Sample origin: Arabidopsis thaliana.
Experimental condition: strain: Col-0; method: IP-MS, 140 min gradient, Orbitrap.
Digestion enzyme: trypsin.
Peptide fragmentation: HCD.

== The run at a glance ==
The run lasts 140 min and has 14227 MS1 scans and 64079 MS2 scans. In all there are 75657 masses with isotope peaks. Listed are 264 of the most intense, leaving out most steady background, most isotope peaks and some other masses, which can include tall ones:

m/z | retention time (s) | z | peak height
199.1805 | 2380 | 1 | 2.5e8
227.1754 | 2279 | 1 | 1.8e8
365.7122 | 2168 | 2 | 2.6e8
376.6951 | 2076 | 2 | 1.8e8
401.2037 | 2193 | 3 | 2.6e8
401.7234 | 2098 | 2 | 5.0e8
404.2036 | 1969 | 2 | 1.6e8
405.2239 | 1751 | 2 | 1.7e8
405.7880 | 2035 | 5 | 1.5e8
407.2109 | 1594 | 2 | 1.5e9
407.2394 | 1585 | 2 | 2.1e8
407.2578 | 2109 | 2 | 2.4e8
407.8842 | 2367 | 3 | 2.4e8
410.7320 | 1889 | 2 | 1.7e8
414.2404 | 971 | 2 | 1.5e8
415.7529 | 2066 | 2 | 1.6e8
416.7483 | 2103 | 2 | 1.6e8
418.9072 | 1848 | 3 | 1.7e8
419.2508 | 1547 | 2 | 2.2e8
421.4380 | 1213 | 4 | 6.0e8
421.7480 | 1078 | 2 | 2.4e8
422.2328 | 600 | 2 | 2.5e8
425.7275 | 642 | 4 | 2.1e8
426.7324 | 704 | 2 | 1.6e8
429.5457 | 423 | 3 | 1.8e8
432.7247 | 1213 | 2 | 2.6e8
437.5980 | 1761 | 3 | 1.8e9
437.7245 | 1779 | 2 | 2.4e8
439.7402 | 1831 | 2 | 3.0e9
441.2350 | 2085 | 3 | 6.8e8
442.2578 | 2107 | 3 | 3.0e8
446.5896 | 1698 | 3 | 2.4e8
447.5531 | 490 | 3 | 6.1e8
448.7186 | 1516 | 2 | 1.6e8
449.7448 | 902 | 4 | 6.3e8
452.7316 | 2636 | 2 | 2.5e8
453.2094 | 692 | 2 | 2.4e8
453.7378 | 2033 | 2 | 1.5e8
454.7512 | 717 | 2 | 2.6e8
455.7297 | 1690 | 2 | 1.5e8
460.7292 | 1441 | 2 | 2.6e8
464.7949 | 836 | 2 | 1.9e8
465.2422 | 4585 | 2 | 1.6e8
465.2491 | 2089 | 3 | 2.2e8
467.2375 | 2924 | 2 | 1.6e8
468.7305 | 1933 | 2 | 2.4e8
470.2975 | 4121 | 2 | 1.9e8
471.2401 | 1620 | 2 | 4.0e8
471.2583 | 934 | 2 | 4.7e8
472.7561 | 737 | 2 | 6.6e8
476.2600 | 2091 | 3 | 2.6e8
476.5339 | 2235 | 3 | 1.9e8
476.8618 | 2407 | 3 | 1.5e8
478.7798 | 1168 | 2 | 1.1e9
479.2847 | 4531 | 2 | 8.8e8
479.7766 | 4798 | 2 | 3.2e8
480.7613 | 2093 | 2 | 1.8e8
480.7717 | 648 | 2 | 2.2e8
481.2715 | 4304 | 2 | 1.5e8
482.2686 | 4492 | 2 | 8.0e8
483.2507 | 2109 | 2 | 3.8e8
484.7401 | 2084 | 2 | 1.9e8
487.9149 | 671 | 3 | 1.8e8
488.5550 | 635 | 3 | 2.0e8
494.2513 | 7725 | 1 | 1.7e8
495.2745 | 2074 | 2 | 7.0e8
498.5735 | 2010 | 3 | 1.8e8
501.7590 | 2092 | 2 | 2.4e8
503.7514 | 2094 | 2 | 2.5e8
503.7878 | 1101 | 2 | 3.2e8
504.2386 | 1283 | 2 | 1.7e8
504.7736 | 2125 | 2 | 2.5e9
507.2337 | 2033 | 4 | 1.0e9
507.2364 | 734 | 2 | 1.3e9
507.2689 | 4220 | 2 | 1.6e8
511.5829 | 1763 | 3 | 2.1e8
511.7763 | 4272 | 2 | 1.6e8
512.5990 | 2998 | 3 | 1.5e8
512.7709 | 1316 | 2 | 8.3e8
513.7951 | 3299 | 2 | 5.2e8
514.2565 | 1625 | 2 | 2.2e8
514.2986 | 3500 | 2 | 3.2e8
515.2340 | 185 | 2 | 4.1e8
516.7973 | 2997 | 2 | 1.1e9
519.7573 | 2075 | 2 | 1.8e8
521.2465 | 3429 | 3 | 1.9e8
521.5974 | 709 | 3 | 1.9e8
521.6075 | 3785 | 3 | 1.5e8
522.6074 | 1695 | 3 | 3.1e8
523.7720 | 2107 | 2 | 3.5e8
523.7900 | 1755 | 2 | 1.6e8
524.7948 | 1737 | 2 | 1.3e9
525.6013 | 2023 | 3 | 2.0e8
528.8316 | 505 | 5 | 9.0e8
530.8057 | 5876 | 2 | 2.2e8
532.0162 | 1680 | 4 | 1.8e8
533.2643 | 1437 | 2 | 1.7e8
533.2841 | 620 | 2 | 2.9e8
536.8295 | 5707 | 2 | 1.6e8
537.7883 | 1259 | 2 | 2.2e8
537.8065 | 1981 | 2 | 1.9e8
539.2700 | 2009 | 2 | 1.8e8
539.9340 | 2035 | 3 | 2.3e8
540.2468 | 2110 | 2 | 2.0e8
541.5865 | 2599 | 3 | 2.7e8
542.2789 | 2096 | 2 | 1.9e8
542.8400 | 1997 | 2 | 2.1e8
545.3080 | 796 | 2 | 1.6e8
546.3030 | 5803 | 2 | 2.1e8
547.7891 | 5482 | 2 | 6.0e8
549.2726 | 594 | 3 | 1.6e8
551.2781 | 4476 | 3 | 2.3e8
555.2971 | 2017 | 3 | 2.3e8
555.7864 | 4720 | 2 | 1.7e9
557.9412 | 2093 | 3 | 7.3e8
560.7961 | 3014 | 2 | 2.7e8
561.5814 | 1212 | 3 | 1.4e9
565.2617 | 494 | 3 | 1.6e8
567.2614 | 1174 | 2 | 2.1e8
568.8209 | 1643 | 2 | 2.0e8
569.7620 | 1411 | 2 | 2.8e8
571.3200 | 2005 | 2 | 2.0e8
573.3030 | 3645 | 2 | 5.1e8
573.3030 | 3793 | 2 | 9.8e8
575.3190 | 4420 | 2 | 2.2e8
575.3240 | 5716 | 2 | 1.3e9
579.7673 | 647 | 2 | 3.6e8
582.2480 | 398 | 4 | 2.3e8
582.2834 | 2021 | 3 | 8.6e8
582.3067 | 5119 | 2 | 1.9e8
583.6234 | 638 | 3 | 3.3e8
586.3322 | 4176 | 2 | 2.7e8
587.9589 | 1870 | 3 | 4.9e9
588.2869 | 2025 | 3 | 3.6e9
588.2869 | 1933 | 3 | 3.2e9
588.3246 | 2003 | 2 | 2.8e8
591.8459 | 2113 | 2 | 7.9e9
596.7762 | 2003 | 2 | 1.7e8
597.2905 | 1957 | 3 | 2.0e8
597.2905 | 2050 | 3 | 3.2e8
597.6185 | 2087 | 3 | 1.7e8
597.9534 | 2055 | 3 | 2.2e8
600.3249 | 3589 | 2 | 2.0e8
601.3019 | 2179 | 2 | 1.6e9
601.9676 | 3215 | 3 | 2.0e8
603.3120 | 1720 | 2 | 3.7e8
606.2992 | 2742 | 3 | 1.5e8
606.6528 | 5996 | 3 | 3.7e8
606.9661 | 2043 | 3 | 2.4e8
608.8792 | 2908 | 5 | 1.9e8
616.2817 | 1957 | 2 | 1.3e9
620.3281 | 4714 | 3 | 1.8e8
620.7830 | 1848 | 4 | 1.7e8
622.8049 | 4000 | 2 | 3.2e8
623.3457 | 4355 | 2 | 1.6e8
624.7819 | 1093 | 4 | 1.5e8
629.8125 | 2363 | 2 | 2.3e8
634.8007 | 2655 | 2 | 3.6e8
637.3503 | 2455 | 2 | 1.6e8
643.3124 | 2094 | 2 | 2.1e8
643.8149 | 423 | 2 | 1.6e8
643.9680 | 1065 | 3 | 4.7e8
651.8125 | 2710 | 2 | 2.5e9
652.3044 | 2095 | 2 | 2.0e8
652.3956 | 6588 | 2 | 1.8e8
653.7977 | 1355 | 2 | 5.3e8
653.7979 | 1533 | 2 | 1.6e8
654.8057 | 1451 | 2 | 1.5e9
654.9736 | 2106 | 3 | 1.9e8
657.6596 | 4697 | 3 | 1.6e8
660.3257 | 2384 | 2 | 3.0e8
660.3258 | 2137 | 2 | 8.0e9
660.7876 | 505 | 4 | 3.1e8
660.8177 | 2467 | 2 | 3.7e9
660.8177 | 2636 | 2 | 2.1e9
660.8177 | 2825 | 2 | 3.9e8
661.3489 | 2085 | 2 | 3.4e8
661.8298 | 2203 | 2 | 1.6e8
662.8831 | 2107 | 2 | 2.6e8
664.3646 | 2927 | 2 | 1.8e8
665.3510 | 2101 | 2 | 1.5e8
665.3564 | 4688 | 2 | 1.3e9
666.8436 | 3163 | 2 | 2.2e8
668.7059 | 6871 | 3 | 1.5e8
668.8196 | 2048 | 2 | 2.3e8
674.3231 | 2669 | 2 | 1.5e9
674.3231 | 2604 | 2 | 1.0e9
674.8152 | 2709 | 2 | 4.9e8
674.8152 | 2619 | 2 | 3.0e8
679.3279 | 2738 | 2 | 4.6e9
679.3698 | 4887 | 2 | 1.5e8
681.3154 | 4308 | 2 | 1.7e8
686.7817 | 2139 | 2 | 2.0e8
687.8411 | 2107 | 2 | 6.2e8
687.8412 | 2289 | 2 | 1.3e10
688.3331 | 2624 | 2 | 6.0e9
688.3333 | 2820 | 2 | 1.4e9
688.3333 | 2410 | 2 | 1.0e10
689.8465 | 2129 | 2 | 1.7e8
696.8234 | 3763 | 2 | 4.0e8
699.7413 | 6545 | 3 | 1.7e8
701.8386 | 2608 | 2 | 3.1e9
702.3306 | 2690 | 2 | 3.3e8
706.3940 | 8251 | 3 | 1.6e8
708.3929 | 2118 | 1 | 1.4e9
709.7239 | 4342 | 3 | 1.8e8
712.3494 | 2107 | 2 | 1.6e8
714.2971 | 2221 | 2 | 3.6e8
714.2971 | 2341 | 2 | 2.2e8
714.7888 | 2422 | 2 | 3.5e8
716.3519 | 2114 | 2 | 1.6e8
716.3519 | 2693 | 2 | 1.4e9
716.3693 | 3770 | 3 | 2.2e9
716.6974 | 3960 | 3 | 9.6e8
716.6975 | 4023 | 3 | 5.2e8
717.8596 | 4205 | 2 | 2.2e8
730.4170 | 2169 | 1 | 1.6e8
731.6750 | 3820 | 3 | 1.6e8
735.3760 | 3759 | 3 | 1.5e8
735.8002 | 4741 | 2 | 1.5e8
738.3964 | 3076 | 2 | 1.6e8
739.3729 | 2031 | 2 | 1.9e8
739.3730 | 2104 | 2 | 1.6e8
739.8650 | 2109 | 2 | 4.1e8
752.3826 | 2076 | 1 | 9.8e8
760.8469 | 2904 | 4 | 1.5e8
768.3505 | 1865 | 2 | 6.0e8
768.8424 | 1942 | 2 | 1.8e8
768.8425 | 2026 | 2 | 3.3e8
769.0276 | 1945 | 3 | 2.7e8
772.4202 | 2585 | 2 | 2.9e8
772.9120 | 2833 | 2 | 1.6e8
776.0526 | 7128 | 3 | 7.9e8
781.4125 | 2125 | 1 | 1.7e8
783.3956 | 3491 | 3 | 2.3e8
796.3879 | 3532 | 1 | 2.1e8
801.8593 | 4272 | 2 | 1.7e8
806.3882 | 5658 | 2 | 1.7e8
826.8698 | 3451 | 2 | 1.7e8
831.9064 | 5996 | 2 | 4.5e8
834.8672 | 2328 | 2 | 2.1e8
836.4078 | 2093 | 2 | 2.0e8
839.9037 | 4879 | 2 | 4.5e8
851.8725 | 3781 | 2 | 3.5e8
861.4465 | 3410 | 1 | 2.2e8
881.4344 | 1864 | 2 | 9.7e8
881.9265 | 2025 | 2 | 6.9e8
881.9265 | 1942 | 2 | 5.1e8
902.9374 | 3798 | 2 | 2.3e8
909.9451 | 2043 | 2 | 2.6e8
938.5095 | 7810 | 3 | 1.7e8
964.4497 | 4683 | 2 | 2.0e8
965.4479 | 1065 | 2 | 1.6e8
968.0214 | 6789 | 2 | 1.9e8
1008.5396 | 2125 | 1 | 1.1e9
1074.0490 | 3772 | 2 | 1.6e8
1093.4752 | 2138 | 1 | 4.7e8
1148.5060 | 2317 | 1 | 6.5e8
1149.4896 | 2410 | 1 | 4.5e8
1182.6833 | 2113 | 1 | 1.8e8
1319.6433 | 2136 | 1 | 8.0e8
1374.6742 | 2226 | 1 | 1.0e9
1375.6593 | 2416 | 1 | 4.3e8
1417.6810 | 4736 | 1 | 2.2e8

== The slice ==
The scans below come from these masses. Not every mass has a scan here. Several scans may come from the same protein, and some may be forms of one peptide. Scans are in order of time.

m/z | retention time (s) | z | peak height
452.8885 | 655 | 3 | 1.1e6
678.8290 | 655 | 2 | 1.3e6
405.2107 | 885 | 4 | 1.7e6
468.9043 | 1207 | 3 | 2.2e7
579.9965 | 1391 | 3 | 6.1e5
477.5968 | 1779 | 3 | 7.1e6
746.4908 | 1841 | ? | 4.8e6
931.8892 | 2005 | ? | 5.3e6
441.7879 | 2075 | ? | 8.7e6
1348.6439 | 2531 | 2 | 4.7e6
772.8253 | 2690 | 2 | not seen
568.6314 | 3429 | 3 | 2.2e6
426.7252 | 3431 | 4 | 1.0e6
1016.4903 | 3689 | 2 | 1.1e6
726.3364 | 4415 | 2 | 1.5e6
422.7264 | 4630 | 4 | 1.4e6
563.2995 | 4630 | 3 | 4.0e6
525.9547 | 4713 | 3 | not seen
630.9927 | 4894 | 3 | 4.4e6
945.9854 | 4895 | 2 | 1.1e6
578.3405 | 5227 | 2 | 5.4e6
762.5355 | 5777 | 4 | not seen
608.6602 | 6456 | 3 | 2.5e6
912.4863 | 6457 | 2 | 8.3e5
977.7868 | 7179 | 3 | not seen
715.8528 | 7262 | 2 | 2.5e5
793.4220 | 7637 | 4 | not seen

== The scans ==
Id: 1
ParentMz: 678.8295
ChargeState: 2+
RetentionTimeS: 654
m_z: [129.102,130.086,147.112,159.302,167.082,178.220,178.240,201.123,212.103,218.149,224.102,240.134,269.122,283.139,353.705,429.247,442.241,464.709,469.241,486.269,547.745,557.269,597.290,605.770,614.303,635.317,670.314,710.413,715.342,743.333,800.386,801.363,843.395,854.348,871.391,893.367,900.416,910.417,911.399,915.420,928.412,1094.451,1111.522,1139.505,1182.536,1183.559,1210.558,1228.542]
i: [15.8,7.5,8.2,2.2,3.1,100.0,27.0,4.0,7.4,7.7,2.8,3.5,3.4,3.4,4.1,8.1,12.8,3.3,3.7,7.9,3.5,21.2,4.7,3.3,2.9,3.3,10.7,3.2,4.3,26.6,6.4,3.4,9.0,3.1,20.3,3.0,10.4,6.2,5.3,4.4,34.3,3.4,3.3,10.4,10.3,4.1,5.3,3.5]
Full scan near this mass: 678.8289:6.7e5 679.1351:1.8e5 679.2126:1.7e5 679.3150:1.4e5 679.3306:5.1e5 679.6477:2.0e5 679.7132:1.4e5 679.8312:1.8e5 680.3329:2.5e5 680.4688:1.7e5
Rank 1: RGIDDGEQGPNAK
P(correct): 0.99
Source protein: Pre-mRNA-processing factor 19 homolog 1 (PRP19A, Q94BR4)
Marked peaks: y1 +K (147.112), y2 +A (218.149), y4 +PN (429.247), y5 +G (486.269), y8 +GEQ (800.386), y9 +D (915.420), b4 (442.241), b5 +D (557.269), b7 +GE (743.333), b8 +Q (871.391), b9 +G (928.412), b9++ (464.709), b11 +PN (1139.505), b12 +A (1210.558), b12++ (605.770), y1-H2O (129.102), y1-NH3 (130.086), y2-NH3 (201.123), y5-NH3 (469.241), y6-NH3 (597.290), y12-H2O (1182.536), b9-NH3 (911.399), a7 (715.342), a8 (843.395), a9 (900.416), parent-NH3++ (670.314), internal-PN (212.103), internal-QGP (283.139)

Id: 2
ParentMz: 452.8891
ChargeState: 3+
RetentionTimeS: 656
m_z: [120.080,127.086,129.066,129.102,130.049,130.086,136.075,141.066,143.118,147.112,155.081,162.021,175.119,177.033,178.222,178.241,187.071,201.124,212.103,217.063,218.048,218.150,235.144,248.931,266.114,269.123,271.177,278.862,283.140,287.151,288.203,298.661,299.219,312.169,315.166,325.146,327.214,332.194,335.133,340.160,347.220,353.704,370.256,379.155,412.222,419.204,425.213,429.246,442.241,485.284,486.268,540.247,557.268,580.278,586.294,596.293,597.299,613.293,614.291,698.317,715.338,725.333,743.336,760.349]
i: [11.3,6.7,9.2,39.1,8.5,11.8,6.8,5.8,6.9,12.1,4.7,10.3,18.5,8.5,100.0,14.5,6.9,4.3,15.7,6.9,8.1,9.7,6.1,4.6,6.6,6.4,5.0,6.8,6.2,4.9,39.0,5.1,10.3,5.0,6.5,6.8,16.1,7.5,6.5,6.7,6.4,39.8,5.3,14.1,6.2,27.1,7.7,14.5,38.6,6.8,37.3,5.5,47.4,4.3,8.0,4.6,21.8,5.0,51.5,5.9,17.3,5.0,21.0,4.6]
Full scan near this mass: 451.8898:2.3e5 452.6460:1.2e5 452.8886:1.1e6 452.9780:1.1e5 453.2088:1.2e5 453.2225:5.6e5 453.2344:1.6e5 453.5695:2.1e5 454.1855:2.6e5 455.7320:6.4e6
The same neutral mass as scan 1, at another charge and at about the same time. Recurring here: scan 1's b4, b5, b7, y1, y2, y4 and y5.
Rank 1: RGIDDGEQGPNAK
P(correct): 0.99
Source protein: Pre-mRNA-processing factor 19 homolog 1 (PRP19A, Q94BR4)
Marked peaks: y1 +K (147.112), y2 +A (218.150), y3 +N (332.194), y4 +P (429.246), y5 +G (486.268), b3 +RGI (327.214), b4 +D (442.241), b5 +D (557.268), b6 +G (614.291), b7 +E (743.336), y1-H2O (129.102), y1-NH3 (130.086), y2-NH3 (201.124), y3-NH3 (315.166), y4-NH3 (412.222), y6-NH3 (597.299), b4-NH3 (425.213), b5-NH3 (540.247), a3 (299.219), a6 (586.294), a7 (715.338), internal-GPN (269.123), internal-QGP (283.140), internal-GPNA (340.160)

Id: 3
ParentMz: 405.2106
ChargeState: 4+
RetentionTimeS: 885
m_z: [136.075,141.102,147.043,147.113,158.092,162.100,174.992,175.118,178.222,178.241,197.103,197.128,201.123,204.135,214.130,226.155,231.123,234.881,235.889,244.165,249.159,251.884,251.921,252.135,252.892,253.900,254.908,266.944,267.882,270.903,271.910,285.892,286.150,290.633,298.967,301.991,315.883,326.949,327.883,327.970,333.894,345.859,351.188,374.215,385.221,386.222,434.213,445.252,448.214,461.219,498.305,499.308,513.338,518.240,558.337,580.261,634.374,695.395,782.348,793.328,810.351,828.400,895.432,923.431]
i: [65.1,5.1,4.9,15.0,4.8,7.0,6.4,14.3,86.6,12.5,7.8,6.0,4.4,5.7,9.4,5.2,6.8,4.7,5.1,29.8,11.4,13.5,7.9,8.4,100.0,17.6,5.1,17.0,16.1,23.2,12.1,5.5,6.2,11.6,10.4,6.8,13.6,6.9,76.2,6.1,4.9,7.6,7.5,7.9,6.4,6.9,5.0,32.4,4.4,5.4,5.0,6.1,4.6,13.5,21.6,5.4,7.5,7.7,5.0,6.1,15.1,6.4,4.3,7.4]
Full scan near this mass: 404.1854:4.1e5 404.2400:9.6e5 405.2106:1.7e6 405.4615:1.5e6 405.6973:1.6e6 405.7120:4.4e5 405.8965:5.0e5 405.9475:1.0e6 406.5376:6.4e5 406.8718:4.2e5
Rank 1: GRHNDTELHLAAQR
P(correct): 0.99
Source protein: Ankyrin repeat-containing protein ITN1 (ITN1, Q9C7A2)
Marked peaks: y1 +R (175.118), y3 +AQ (374.215), y4 +A (445.252), y5 +L (558.337), y6 +H (695.395), b2 +GR (214.130), b3 +H (351.188), b5 +ND (580.261), b5++ (290.633), b7 +TE (810.351), b8 +L (923.431), y1-NH3 (158.092), y2-NH3 (286.150), b2-NH3 (197.103), b7-NH3 (793.328), a8 (895.432)

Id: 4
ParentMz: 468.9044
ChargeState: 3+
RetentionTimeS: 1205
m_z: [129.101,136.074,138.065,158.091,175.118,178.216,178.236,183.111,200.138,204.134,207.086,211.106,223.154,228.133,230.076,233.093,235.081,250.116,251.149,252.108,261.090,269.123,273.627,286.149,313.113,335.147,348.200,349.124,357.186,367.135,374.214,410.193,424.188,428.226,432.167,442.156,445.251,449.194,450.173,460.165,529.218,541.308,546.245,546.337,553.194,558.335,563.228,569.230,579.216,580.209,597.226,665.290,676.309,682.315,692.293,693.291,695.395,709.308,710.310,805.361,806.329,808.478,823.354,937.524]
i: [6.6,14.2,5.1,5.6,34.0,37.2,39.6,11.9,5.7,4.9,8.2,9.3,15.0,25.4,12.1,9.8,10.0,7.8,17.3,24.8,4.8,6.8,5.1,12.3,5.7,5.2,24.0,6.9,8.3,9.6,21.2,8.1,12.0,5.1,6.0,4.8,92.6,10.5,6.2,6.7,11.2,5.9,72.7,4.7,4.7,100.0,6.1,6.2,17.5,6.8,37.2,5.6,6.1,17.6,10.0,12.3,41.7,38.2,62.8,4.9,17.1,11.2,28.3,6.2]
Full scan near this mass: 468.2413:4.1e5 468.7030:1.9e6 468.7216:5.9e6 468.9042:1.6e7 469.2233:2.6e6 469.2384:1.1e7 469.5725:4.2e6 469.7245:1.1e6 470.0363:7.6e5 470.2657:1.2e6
Compared with scan 3, this peptide measures about 213.12 Da lighter. The peaks in common include scan 3's y1, y3, y4, y5 and y6. Moved by the same mass: scan 3's b5 to 367.135 (b3 here), b7 to 597.226 (b5 here), b8 to 710.310 (b6 here).
Rank 1: HNDTELHLAAQR
P(correct): 0.99
Source protein: Ankyrin repeat-containing protein ITN1 (ITN1, Q9C7A2)
Marked peaks: y1 +R (175.118), y3 +AQ (374.214), y4 +A (445.251), y5 +L (558.335), y6 +H (695.395), y6++ (348.200), y7 +L (808.478), y8 +E (937.524), b2 +HN (252.108), b3 +D (367.135), b5 +TE (597.226), b6 +L (710.310), b7++ +H (424.188), y1-NH3 (158.091), y2-NH3 (286.149), y3-NH3 (357.186), y4-NH3 (428.226), y5-NH3 (541.308), b2-NH3 (235.081), b3-H2O (349.124), b4-H2O (450.173), b5-H2O (579.216), b6-H2O (692.293), a5 (569.230), a6 (682.315), internal-LH-CO (223.154), internal-ND (230.076), internal-LH (251.149), internal-NDTE (460.165)

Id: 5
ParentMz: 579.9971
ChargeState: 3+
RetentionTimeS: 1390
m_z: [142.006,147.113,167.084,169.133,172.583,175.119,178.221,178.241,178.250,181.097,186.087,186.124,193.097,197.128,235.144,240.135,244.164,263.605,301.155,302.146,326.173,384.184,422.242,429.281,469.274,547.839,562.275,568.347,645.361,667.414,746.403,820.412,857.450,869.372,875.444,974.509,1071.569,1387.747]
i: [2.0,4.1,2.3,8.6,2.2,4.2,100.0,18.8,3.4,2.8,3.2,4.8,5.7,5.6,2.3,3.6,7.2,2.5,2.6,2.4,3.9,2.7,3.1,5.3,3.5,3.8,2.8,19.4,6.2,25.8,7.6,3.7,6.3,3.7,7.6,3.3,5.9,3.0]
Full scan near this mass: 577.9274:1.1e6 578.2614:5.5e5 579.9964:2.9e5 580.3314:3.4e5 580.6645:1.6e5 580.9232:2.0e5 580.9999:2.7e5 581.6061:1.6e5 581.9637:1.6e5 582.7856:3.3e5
Rank 1: KPAATVVPVETTDGKPK
P(correct): 0.99
Source protein: Heavy metal-associated isoprenylated plant protein 5 (HIPP05, Q9SJL2)
Marked peaks: y1 +K (147.113), y2 +P (244.164), y4 +GK (429.281), y6 +TD (645.361), y7 +T (746.403), y8 +E (875.444), y9 +V (974.509), y10 +P (1071.569), b5 (469.274), b5++ (235.144), b6 +V (568.347), b7 +V (667.414), y8-H2O (857.450), internal-PAA (240.135), internal-PVE (326.173)

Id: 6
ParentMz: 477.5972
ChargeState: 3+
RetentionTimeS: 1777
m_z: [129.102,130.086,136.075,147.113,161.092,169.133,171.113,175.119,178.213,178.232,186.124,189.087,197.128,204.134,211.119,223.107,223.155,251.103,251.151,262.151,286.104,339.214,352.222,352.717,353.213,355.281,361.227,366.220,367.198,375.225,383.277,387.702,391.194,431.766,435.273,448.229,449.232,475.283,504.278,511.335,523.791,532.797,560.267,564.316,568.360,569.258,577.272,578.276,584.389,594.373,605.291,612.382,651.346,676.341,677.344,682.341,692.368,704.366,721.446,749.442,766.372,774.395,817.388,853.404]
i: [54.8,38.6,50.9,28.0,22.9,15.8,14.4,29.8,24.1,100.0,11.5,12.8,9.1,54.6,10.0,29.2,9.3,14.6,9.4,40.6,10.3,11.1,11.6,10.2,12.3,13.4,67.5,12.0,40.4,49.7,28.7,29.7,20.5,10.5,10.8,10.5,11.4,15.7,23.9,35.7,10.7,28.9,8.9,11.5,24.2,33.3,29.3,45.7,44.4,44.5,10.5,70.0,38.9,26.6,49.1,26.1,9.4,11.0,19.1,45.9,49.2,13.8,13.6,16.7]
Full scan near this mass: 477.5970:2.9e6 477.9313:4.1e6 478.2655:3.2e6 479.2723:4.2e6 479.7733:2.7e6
Rank 1: RLIQTHISDYGK
P(correct): 0.99
Source protein: Pre-mRNA-processing factor 19 homolog 1 (PRP19A, Q94BR4)
Marked peaks: y1 +K (147.113), y2 +G (204.134), y3 +Y (367.198), y5 +SD (569.258), y6 +I (682.341), b3 +RLI (383.277), b4 +Q (511.335), b5 +T (612.382), b6 +H (749.442), b6++ (375.225), b7++ +I (431.766), b8++ +S (475.283), b9++ +D (532.797), y1-H2O (129.102), y1-NH3 (130.086), y2-H2O (186.124), b5-H2O (594.373), b6-H2O++ (366.220), b9-H2O++ (523.791), a3 (355.281), a5 (584.389), a6 (721.446), imm(Y) (136.075)

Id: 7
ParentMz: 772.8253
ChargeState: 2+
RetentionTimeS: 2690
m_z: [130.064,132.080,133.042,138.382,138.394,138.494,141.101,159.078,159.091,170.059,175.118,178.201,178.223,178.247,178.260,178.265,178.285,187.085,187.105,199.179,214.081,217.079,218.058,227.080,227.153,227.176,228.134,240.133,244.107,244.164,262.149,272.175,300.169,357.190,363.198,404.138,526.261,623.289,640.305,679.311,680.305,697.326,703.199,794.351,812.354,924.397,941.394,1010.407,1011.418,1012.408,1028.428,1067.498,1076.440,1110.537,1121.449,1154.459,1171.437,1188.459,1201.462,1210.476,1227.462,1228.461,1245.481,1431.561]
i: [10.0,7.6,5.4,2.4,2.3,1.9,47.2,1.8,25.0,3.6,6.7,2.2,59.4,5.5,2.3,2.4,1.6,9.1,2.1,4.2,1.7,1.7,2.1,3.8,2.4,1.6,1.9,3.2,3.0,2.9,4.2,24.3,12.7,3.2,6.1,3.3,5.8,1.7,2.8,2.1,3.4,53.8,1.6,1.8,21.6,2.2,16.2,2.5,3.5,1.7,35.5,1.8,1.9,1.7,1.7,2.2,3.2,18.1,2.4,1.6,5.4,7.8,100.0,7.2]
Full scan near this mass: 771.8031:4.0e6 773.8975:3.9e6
Rank 1: IWGC[+57.0215]SEDGNYTSR
P(correct): 0.99
Source protein: Pre-mRNA-processing factor 19 homolog 1 (PRP19A, Q94BR4)
Marked peaks: y1 +R (175.118), y2 +S (262.149), y3 +T (363.198), y4 +Y (526.261), y5 +N (640.305), y6 +G (697.326), y7 +D (812.354), y8 +E (941.394), y9 +S (1028.428), y10 +C[+57.0215] (1188.459), y11 +G (1245.481), y12 +W (1431.561), b2 +IW (300.169), b3 +G (357.190), y6-H2O (679.311), y6-NH3 (680.305), y9-H2O (1010.407), y10-NH3 (1171.437), y11-H2O (1227.462), y11-NH3 (1228.461), a2 (272.175), internal-SE (217.079), internal-GC[+57.0215] (218.058), internal-WG (244.107), internal-WGC[+57.0215] (404.138), imm(C(cam)) (133.042), imm(W) (159.091)

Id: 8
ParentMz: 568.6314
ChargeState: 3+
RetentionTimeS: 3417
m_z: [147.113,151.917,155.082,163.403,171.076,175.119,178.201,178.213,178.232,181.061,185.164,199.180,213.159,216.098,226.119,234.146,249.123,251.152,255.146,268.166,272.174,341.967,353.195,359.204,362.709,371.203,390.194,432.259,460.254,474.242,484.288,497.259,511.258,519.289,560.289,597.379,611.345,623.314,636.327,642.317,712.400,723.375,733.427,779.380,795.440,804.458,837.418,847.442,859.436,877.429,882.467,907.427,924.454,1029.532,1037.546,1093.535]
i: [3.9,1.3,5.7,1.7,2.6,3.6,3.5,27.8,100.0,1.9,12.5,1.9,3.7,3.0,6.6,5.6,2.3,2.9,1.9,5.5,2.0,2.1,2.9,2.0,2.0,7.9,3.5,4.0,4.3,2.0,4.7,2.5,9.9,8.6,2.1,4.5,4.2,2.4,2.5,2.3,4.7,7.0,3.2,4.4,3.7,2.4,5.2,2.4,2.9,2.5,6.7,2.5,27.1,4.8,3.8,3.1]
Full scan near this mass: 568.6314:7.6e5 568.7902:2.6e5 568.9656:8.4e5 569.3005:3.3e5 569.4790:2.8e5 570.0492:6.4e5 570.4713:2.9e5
Rank 1: TNKPGIFSM[+15.9949]DILHSK
P(correct): 0.99
Source protein: Pre-mRNA-processing factor 19 homolog 1 (PRP19A, Q94BR4)
Marked peaks: y1 +K (147.113), y2 +S (234.146), y3 +H (371.203), y4 +L (484.288), y5 +I (597.379), y6 +D (712.400), y7 +M[+15.9949] (859.436), y9 +FS (1093.535), b2 +TN (216.098), b6 (611.345), y3-H2O (353.195), y7-CH4SO (795.440), y8-CH4SO (882.467), y9-CH4SO (1029.532), y11-H2O++ (623.314)
Likely interfering peptide: VLSNGFSSLGR, 2+, precursor 568.81. Ions: y1 (175.119), b2 (213.159), y4 (432.259), y5 (519.289), y7 (723.375), y8 (837.418), y9 (924.454)

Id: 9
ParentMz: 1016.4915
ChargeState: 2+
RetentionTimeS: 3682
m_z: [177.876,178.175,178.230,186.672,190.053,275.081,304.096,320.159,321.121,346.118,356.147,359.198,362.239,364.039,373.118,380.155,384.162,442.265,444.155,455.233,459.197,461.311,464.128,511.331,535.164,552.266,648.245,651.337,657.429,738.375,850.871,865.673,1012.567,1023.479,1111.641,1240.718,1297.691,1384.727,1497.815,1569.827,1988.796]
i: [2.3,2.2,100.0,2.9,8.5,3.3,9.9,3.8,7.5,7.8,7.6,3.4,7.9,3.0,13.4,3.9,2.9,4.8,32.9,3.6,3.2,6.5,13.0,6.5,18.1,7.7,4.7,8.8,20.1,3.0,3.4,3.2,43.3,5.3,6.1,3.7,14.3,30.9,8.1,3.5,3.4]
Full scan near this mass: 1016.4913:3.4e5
Rank 1: [+42.0106]-M[+15.9949]NC[+57.0215]AISGEVPEEPVVSKK
P(correct): 0.99
Source protein: Pre-mRNA-processing factor 19 homolog 1 (PRP19A, Q94BR4)
Marked peaks: y3 +SKK (362.239), y4 +V (461.311), y6 +PV (657.429), y9 +PEE (1012.567), y10 +V (1111.641), y12 +GE (1297.691), y13 +S (1384.727), y14 +I (1497.815), b1 +[+42.0106]-M[+15.9949] (190.053), b2 +N (304.096), b3 +C[+57.0215] (464.128), b4 +A (535.164), b5 +I (648.245), internal-NC[+57.0215] (275.081), internal-NC[+57.0215]A (346.118), internal-PEE (356.147), internal-PEEPV (552.266), internal-PEEPVV (651.337)

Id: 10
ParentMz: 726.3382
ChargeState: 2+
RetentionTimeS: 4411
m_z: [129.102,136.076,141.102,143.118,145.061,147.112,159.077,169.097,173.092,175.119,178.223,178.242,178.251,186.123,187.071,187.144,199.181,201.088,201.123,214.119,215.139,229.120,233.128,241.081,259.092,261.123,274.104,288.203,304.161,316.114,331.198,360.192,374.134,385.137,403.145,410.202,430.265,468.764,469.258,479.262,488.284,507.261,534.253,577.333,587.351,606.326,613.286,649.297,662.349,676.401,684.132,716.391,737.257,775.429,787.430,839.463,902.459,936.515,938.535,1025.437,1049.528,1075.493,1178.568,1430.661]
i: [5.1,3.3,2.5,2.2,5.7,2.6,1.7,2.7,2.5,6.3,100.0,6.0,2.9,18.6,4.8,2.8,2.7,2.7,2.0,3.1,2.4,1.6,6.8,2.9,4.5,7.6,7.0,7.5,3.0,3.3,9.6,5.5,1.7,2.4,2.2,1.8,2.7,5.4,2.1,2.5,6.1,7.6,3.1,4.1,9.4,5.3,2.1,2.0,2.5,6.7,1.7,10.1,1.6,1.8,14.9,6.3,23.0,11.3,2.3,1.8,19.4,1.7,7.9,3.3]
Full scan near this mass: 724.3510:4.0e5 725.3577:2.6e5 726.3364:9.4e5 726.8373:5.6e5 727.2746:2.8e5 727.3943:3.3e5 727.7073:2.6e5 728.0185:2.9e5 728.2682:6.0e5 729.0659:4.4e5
Rank 1: SGEEFDAEVAEIR
P(correct): 0.99
Source protein: Ankyrin repeat-containing protein ITN1 (ITN1, Q9C7A2)
Marked peaks: y1 +R (175.119), y2 +I (288.203), y4 +AE (488.284), y5 +V (587.351), y6 +E (716.391), y7 +A (787.430), y8 +D (902.459), y9 +F (1049.528), y10 +E (1178.568), b2 +SG (145.061), b3 +E (274.104), b4 +E (403.145), b4-H2O (385.137), internal-GEE (316.114)

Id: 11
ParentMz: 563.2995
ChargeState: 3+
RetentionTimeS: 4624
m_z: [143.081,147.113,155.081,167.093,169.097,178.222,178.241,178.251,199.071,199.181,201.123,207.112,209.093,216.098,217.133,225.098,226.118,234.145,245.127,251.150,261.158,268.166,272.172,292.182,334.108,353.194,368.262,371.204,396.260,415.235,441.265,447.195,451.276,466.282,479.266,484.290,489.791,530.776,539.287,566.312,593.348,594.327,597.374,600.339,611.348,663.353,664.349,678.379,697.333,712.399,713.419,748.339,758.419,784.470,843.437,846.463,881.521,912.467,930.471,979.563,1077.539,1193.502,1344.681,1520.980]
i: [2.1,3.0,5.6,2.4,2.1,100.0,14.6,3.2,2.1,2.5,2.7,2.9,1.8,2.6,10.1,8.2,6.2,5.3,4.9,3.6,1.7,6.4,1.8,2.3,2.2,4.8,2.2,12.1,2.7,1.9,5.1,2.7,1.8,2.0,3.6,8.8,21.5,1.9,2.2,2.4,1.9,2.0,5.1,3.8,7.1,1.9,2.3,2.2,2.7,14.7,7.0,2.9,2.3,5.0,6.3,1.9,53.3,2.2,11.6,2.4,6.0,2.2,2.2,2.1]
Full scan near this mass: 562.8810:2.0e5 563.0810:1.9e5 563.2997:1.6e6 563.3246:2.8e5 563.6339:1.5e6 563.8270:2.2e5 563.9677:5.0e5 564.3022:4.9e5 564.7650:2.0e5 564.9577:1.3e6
Against scan 8, this peptide measures about 16.00 Da lighter. Shared peaks include scan 8's b2, b6, y1, y2, y3, y4, y5 and y6. Shifted by that mass: that scan's y7 to 843.437, y9 to 1077.539.
Rank 1: TNKPGIFSMDILHSK
P(correct): 0.99
Source protein: Pre-mRNA-processing factor 19 homolog 1 (PRP19A, Q94BR4)
Marked peaks: y1 +K (147.113), y2 +S (234.145), y3 +H (371.204), y4 +L (484.290), y5 +I (597.374), y6 +D (712.399), y7 +M (843.437), y8 +S (930.471), y9 +F (1077.539), b2 +TN (216.098), b6 (611.348), b7 +F (758.419), y3-H2O (353.194), y4-H2O (466.282), y8-H2O (912.467), b2-NH3 (199.071), b6-NH3 (594.327), internal-PGI (268.166), internal-SMD (334.108), internal-KPGI (396.260), internal-PGIF (415.235)

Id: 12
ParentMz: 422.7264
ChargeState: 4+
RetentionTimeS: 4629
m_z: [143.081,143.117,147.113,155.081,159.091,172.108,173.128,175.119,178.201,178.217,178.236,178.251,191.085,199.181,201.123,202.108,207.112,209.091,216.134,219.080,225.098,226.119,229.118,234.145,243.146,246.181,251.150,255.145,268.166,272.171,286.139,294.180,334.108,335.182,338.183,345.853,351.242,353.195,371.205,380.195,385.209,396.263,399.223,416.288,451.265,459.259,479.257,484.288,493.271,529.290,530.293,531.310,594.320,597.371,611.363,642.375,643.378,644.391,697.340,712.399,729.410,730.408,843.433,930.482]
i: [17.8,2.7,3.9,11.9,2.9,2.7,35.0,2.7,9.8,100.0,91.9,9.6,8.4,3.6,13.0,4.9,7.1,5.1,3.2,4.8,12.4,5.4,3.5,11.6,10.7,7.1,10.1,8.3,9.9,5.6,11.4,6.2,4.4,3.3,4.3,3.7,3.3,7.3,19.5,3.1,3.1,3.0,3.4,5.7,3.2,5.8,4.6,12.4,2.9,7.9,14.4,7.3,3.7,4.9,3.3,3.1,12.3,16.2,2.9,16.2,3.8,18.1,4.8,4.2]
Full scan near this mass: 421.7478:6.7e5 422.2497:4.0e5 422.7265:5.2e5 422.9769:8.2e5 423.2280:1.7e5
The same neutral mass as scan 11, at another charge and at about the same time. The peaks in common include scan 11's y1, y2, y3, y4, y5, y6, y7 and y8.
Rank 1: TNKPGIFSMDILHSK
P(correct): 0.90
Source protein: Pre-mRNA-processing factor 19 homolog 1 (PRP19A, Q94BR4)
Marked peaks: y1 +K (147.113), y2 +S (234.145), y3 +H (371.205), y4 +L (484.288), y5 +I (597.371), y6 +D (712.399), y7 +M (843.433), y8 +S (930.482), y2-H2O (216.134), y3-H2O (353.195), b6-NH3 (594.320)

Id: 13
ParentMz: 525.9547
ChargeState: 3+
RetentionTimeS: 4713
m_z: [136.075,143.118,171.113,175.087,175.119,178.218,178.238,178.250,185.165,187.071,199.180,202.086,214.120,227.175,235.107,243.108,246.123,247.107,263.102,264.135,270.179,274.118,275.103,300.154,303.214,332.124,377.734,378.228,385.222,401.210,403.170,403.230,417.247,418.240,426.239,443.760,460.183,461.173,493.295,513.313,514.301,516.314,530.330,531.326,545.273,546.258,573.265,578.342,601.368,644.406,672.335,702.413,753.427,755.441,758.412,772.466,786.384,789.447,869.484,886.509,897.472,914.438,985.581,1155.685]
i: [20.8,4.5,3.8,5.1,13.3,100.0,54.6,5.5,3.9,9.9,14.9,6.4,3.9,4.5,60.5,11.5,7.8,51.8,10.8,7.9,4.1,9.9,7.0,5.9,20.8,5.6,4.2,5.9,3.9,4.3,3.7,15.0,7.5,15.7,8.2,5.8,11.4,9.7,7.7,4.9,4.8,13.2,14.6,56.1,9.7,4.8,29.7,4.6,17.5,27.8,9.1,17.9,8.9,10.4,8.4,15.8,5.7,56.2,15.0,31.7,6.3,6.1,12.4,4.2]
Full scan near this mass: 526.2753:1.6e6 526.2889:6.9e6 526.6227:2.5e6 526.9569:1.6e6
Rank 1: QYEGLVNQIIDRK
P(correct): 0.99
Source protein: Small ribosomal subunit protein uS4c (rps4, P56799)
Marked peaks: y2 +RK (303.214), y3 +D (418.240), y4 +I (531.326), y5 +I (644.406), y6 +Q (772.466), y7 +N (886.509), y7++ (443.760), y8 +V (985.581), y8++ (493.295), y10 +GL (1155.685), y10++ (578.342), y3-NH3 (401.210), y4-H2O (513.313), y4-NH3 (514.301), y6-NH3 (755.441), y6-H2O++ (377.734), y6-NH3++ (378.228), y7-NH3 (869.484), b2-H2O (274.118), b2-NH3 (275.103), b4-H2O (460.183), b4-NH3 (461.173), b5-H2O (573.265), b6-H2O (672.335), b7-H2O (786.384), b8-H2O (914.438), a2 (264.135), internal-GLV (270.179), internal-EGL (300.154), imm(Y) (136.075)

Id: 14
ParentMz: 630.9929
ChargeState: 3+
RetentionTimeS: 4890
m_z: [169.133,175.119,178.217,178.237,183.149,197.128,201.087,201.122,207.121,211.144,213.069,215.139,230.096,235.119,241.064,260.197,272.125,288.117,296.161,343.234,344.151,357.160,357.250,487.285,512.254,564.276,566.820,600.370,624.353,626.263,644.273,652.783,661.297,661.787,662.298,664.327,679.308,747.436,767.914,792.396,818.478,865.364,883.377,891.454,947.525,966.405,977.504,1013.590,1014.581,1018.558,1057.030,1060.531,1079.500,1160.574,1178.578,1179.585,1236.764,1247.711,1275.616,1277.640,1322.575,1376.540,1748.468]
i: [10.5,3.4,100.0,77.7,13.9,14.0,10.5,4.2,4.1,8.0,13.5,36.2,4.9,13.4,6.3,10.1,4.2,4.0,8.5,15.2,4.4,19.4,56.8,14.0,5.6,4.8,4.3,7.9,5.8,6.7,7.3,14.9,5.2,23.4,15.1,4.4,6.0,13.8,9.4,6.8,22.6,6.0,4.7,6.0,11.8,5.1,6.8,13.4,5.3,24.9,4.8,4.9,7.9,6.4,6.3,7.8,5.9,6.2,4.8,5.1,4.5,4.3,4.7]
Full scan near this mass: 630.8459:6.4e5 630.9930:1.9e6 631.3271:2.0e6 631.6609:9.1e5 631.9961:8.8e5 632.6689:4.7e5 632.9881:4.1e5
Rank 1: C[+57.0215]PVTGEPHTLDDIVPIK
P(correct): 0.90
Source protein: Pre-mRNA-processing factor 19 homolog 1 (PRP19A, Q94BR4)
Marked peaks: y2 +IK (260.197), y3 +P (357.250), y9 (1013.590), y11 +PH (1247.711), y11++ (624.353), y14++ +TGE (767.914), b3 +C[+57.0215]PV (357.160), b6 +TGE (644.273), b12 (1322.575), b12++ (661.787), y10-H2O++ (566.820), b6-H2O (626.263), b12-H2O++ (652.783), a2 (230.096), internal-PHTLD (564.276), internal-PHTLDD (679.308)

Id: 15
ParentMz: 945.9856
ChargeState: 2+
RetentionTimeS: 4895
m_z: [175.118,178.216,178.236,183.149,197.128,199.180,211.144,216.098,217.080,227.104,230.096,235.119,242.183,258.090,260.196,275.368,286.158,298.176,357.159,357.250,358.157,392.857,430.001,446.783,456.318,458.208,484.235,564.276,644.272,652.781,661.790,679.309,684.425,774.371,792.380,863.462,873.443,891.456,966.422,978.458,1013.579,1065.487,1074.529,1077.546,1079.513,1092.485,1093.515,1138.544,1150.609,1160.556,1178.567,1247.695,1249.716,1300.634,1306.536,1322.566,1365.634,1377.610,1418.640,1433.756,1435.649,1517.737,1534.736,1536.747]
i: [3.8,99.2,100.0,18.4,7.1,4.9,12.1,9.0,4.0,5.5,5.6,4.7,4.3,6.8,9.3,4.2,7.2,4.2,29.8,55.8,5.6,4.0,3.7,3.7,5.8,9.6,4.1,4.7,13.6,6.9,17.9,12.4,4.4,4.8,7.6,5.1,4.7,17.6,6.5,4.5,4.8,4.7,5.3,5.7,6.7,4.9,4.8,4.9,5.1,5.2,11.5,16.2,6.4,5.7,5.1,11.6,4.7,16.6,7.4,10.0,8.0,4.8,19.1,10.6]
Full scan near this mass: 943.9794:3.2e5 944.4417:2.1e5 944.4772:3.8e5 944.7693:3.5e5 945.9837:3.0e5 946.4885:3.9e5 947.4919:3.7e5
The same neutral mass as scan 14, at another charge and at about the same time. Shared peaks include scan 14's b3, b6, b12, b12++, y2, y3, y9 and y11.
Rank 1: C[+57.0215]PVTGEPHTLDDIVPIK
P(correct): 0.99
Source protein: Pre-mRNA-processing factor 19 homolog 1 (PRP19A, Q94BR4)
Marked peaks: y2 +IK (260.196), y3 +P (357.250), y4 +V (456.318), y6 +DI (684.425), y9 +TLD (1013.579), y11 +PH (1247.695), y13 +GE (1433.756), b2 +C[+57.0215]P (258.090), b3 +V (357.159), b4 +T (458.208), b6 +GE (644.272), b12 (1322.566), b12++ (661.790), b13 +I (1435.649), b14 +V (1534.736), b12-H2O++ (652.781), a2 (230.096), internal-PVT (298.176), internal-PVTGE (484.235), internal-PHTLD (564.276)

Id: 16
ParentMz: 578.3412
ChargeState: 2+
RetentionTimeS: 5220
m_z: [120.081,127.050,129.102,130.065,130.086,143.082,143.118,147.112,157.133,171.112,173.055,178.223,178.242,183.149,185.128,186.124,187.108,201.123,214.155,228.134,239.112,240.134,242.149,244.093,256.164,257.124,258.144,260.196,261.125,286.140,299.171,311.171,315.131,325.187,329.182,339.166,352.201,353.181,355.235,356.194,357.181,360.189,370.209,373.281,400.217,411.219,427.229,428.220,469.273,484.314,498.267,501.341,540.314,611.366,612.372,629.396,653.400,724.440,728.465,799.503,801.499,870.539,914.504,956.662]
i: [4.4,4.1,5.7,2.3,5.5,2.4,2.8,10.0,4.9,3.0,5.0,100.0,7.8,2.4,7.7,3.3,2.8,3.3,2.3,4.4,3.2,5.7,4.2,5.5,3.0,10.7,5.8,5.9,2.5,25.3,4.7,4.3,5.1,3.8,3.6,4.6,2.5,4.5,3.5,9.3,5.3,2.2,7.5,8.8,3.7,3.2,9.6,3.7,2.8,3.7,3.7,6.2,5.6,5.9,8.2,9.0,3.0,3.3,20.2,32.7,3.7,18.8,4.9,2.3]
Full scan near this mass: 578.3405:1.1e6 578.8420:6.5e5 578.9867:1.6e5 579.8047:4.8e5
Rank 1: GDLAAVQQILK
P(correct): 0.99
Source protein: Ankyrin repeat-containing protein ITN1 (ITN1, Q9C7A2)
Marked peaks: y1 +K (147.112), y2 +L (260.196), y3 +I (373.281), y4 +Q (501.341), y5 +Q (629.396), y6 +V (728.465), y7 +A (799.503), y8 +A (870.539), b2 +GD (173.055), b3 +L (286.140), b4 +A (357.181), y1-H2O (129.102), y1-NH3 (130.086), y4-NH3 (484.314), y5-NH3 (612.372), b4-H2O (339.166), a3 (258.144), a4 (329.182), internal-AAV (242.149), internal-LAA (256.164), internal-AVQ (299.171), internal-QIL (355.235), internal-VQQ (356.194), internal-QQI (370.209), internal-AVQQ (427.229), internal-VQQI (469.273)

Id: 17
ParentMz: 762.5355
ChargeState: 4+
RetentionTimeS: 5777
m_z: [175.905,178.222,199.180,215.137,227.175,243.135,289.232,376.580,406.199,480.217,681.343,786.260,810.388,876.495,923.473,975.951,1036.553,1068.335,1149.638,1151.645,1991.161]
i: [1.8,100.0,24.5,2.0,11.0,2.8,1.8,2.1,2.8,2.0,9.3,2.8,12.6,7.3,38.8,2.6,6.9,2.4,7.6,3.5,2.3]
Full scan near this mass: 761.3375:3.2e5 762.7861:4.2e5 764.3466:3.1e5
Rank 1: no peptide assigned

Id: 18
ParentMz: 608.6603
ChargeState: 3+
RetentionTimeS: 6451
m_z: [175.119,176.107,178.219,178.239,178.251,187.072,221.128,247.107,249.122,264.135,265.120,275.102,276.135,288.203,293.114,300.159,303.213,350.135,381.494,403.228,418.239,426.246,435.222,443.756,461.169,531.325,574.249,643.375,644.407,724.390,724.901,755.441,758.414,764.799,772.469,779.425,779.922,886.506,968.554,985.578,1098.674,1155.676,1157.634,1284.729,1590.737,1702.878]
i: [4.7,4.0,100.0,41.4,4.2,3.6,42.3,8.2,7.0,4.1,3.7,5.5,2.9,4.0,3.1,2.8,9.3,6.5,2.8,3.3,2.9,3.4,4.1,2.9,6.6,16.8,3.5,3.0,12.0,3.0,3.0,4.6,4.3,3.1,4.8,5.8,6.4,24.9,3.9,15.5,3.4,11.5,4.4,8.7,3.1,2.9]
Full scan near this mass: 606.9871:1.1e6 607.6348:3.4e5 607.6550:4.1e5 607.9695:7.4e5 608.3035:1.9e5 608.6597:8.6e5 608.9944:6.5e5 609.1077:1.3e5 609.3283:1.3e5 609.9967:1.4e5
Against scan 13, the neutral mass is about 248.12 Da heavier. Recurring here: scan 13's y3, y4, y5, y6, y7, y7++, y8 and y10.
Rank 1: TFQYEGLVNQIIDRK
P(correct): 0.99
Source protein: Small ribosomal subunit protein uS4c (rps4, P56799)
Marked peaks: y2 +RK (303.213), y3 +D (418.239), y4 +I (531.325), y5 +I (644.407), y6 +Q (772.469), y7 +N (886.506), y7++ (443.756), y8 +V (985.578), y9 +L (1098.674), y10 +G (1155.676), y11 +E (1284.729), y12++ +Y (724.390), b2 +TF (249.122), y6-NH3 (755.441), y8-NH3 (968.554), y13-H2O++ (779.425), y13-NH3++ (779.922), a2 (221.128), internal-EG (187.072), internal-YE-CO (265.120), internal-YE-H2O (275.102), internal-FQ (276.135), internal-YE (293.114), internal-YEG (350.135)

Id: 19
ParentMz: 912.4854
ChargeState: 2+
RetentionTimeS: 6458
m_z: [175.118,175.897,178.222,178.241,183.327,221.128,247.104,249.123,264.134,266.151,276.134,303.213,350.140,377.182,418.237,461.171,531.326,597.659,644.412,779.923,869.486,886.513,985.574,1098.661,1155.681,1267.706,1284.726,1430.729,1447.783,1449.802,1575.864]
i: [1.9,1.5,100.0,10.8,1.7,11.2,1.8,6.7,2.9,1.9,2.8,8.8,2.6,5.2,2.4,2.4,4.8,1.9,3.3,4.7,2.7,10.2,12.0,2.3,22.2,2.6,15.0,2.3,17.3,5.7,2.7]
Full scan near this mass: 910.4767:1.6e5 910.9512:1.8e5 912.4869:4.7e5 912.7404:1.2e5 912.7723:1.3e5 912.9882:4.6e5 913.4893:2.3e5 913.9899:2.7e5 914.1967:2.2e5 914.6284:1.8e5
Same neutral mass as scan 18, in a different charge state and at about the same time. Shared peaks include that scan's y3, y4, y5, y7, y8, y9, y10 and y11.
Rank 1: TFQYEGLVNQIIDRK
P(correct): 0.99
Source protein: Small ribosomal subunit protein uS4c (rps4, P56799)
Marked peaks: y2 +RK (303.213), y3 +D (418.237), y4 +I (531.326), y5 +I (644.412), y7 +NQ (886.513), y8 +V (985.574), y9 +L (1098.661), y10 +G (1155.681), y11 +E (1284.726), y12 +Y (1447.783), y13 +Q (1575.864), b2 +TF (249.123), b3 +Q (377.182), y7-NH3 (869.486), y11-NH3 (1267.706), y13-NH3++ (779.923), a2 (221.128), internal-FQ (276.134)

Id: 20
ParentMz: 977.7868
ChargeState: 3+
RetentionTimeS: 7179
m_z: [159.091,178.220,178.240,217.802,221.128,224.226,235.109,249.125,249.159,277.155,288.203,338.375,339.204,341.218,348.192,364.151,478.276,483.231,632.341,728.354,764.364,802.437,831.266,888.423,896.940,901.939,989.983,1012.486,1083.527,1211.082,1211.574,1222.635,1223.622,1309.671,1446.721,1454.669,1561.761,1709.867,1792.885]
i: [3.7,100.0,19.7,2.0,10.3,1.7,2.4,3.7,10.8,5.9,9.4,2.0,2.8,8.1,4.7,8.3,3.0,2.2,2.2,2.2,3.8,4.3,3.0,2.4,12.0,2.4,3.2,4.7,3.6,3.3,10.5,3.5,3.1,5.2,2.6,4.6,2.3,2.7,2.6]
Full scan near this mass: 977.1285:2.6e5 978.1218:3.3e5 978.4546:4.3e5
Rank 1: TFDFPDANSVEFDHSGSYLGIAASDIR
P(correct): 0.90
Source protein: Pre-mRNA-processing factor 19 homolog 1 (PRP19A, Q94BR4)
Marked peaks: y2 +IR (288.203), y6 (632.341), y8 +GI (802.437), y12 (1222.635), y13 +S (1309.671), y14 +H (1446.721), y15 +D (1561.761), y19++ (1012.486), y23++ (1211.082), b2 +TF (249.125), b3 +D (364.151), a2 (221.128)

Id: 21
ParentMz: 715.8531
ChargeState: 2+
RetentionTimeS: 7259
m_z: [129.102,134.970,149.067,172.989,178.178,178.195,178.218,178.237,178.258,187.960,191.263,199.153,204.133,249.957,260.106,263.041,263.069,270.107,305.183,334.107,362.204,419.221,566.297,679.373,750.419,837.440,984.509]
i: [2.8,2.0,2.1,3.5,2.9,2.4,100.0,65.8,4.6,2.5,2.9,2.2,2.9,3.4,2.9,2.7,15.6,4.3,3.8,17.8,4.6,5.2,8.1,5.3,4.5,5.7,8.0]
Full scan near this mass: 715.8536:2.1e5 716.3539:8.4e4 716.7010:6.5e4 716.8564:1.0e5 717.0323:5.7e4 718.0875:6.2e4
Rank 1: M[+15.9949]DALFSALFGGTGK
P(correct): 0.99
Source protein: Probable eukaryotic translation initiation factor 5-1 (At1g36730, Q9C8F1)
Marked peaks: y2 +GK (204.133), y3 +T (305.183), y4 +G (362.204), y5 +G (419.221), y6 +F (566.297), y7 +L (679.373), y8 +A (750.419), y9 +S (837.440), y10 +F (984.509), b2 +M[+15.9949]D (263.069), b3 +A (334.107), y1-H2O (129.102), b3-CH4SO (270.107)

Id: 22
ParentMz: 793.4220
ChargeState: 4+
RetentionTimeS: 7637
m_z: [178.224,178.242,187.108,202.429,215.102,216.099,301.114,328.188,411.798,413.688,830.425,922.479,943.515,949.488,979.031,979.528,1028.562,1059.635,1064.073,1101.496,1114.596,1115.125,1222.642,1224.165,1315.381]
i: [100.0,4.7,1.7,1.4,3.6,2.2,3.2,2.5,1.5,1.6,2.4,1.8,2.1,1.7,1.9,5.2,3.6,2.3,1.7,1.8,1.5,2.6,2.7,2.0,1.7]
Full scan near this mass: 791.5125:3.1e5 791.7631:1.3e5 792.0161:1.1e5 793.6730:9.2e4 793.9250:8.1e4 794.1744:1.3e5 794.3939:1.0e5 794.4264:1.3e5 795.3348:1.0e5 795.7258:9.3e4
Rank 1: DVIATGGIDTTAVLFDRPSGQILSTLTGHSK
P(correct): 0.90
Source protein: Pre-mRNA-processing factor 19 homolog 1 (PRP19A, Q94BR4)
Marked peaks: y8 (830.425), y9 +L (943.515), y17++ (922.479), y18++ +L (979.031), y19++ +V (1028.562), y20++ +A (1064.073), y23++ +DTT (1222.642), b2 +DV (215.102), b3 +I (328.188), b22++ (1114.596), a2 (187.108)

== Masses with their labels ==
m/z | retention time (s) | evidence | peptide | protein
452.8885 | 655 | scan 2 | RGIDDGEQGPNAK | PRP19A
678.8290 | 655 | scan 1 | RGIDDGEQGPNAK | PRP19A
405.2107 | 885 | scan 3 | GRHNDTELHLAAQR | ITN1
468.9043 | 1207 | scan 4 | HNDTELHLAAQR | ITN1
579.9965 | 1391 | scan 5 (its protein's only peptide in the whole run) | KPAATVVPVETTDGKPK | HIPP05 (rests on one peptide)
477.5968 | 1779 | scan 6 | RLIQTHISDYGK | PRP19A
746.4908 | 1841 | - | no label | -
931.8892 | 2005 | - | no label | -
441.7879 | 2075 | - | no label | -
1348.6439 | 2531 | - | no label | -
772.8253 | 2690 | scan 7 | IWGC[+57.0215]SEDGNYTSR | PRP19A
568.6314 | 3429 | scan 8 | TNKPGIFSM[+15.9949]DILHSK | PRP19A
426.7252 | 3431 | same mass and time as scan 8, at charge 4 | TNKPGIFSM[+15.9949]DILHSK | PRP19A
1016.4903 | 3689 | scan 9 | [+42.0106]-M[+15.9949]NC[+57.0215]AISGEVPEEPVVSKK | PRP19A
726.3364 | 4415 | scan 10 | SGEEFDAEVAEIR | ITN1
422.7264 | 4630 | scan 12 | TNKPGIFSMDILHSK | PRP19A
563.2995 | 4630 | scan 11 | TNKPGIFSMDILHSK | PRP19A
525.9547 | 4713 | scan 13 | QYEGLVNQIIDRK | rps4
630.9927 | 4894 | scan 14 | C[+57.0215]PVTGEPHTLDDIVPIK | PRP19A
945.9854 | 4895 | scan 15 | C[+57.0215]PVTGEPHTLDDIVPIK | PRP19A
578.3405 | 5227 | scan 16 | GDLAAVQQILK | ITN1
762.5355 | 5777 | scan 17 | no label | -
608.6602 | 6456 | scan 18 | TFQYEGLVNQIIDRK | rps4
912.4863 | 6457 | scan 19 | TFQYEGLVNQIIDRK | rps4
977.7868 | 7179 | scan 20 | TFDFPDANSVEFDHSGSYLGIAASDIR | PRP19A
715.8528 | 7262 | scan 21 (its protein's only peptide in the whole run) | M[+15.9949]DALFSALFGGTGK | At1g36730 (rests on one peptide)
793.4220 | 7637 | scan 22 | DVIATGGIDTTAVLFDRPSGQILSTLTGHSK | PRP19A

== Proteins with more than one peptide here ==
- Scans 1, 2, 6, 7, 8, 9, 11, 12, 14, 15, 20 and 22: 8 peptides of Pre-mRNA-processing factor 19 homolog 1 (PRP19A, Q94BR4). These scans cover residues 1-18, 26-54, 154-166, 220-265, 290-302 and 432-458 of its 523 residues.
- Scans 3, 4, 10 and 16: 4 peptides of Ankyrin repeat-containing protein ITN1 (ITN1, Q9C7A2). These scans cover residues 71-95 and 106-118 of its 590 residues.
- Scans 13, 18 and 19: 2 peptides of Small ribosomal subunit protein uS4c (rps4, P56799). These scans cover residues 168-182 of its 201 residues.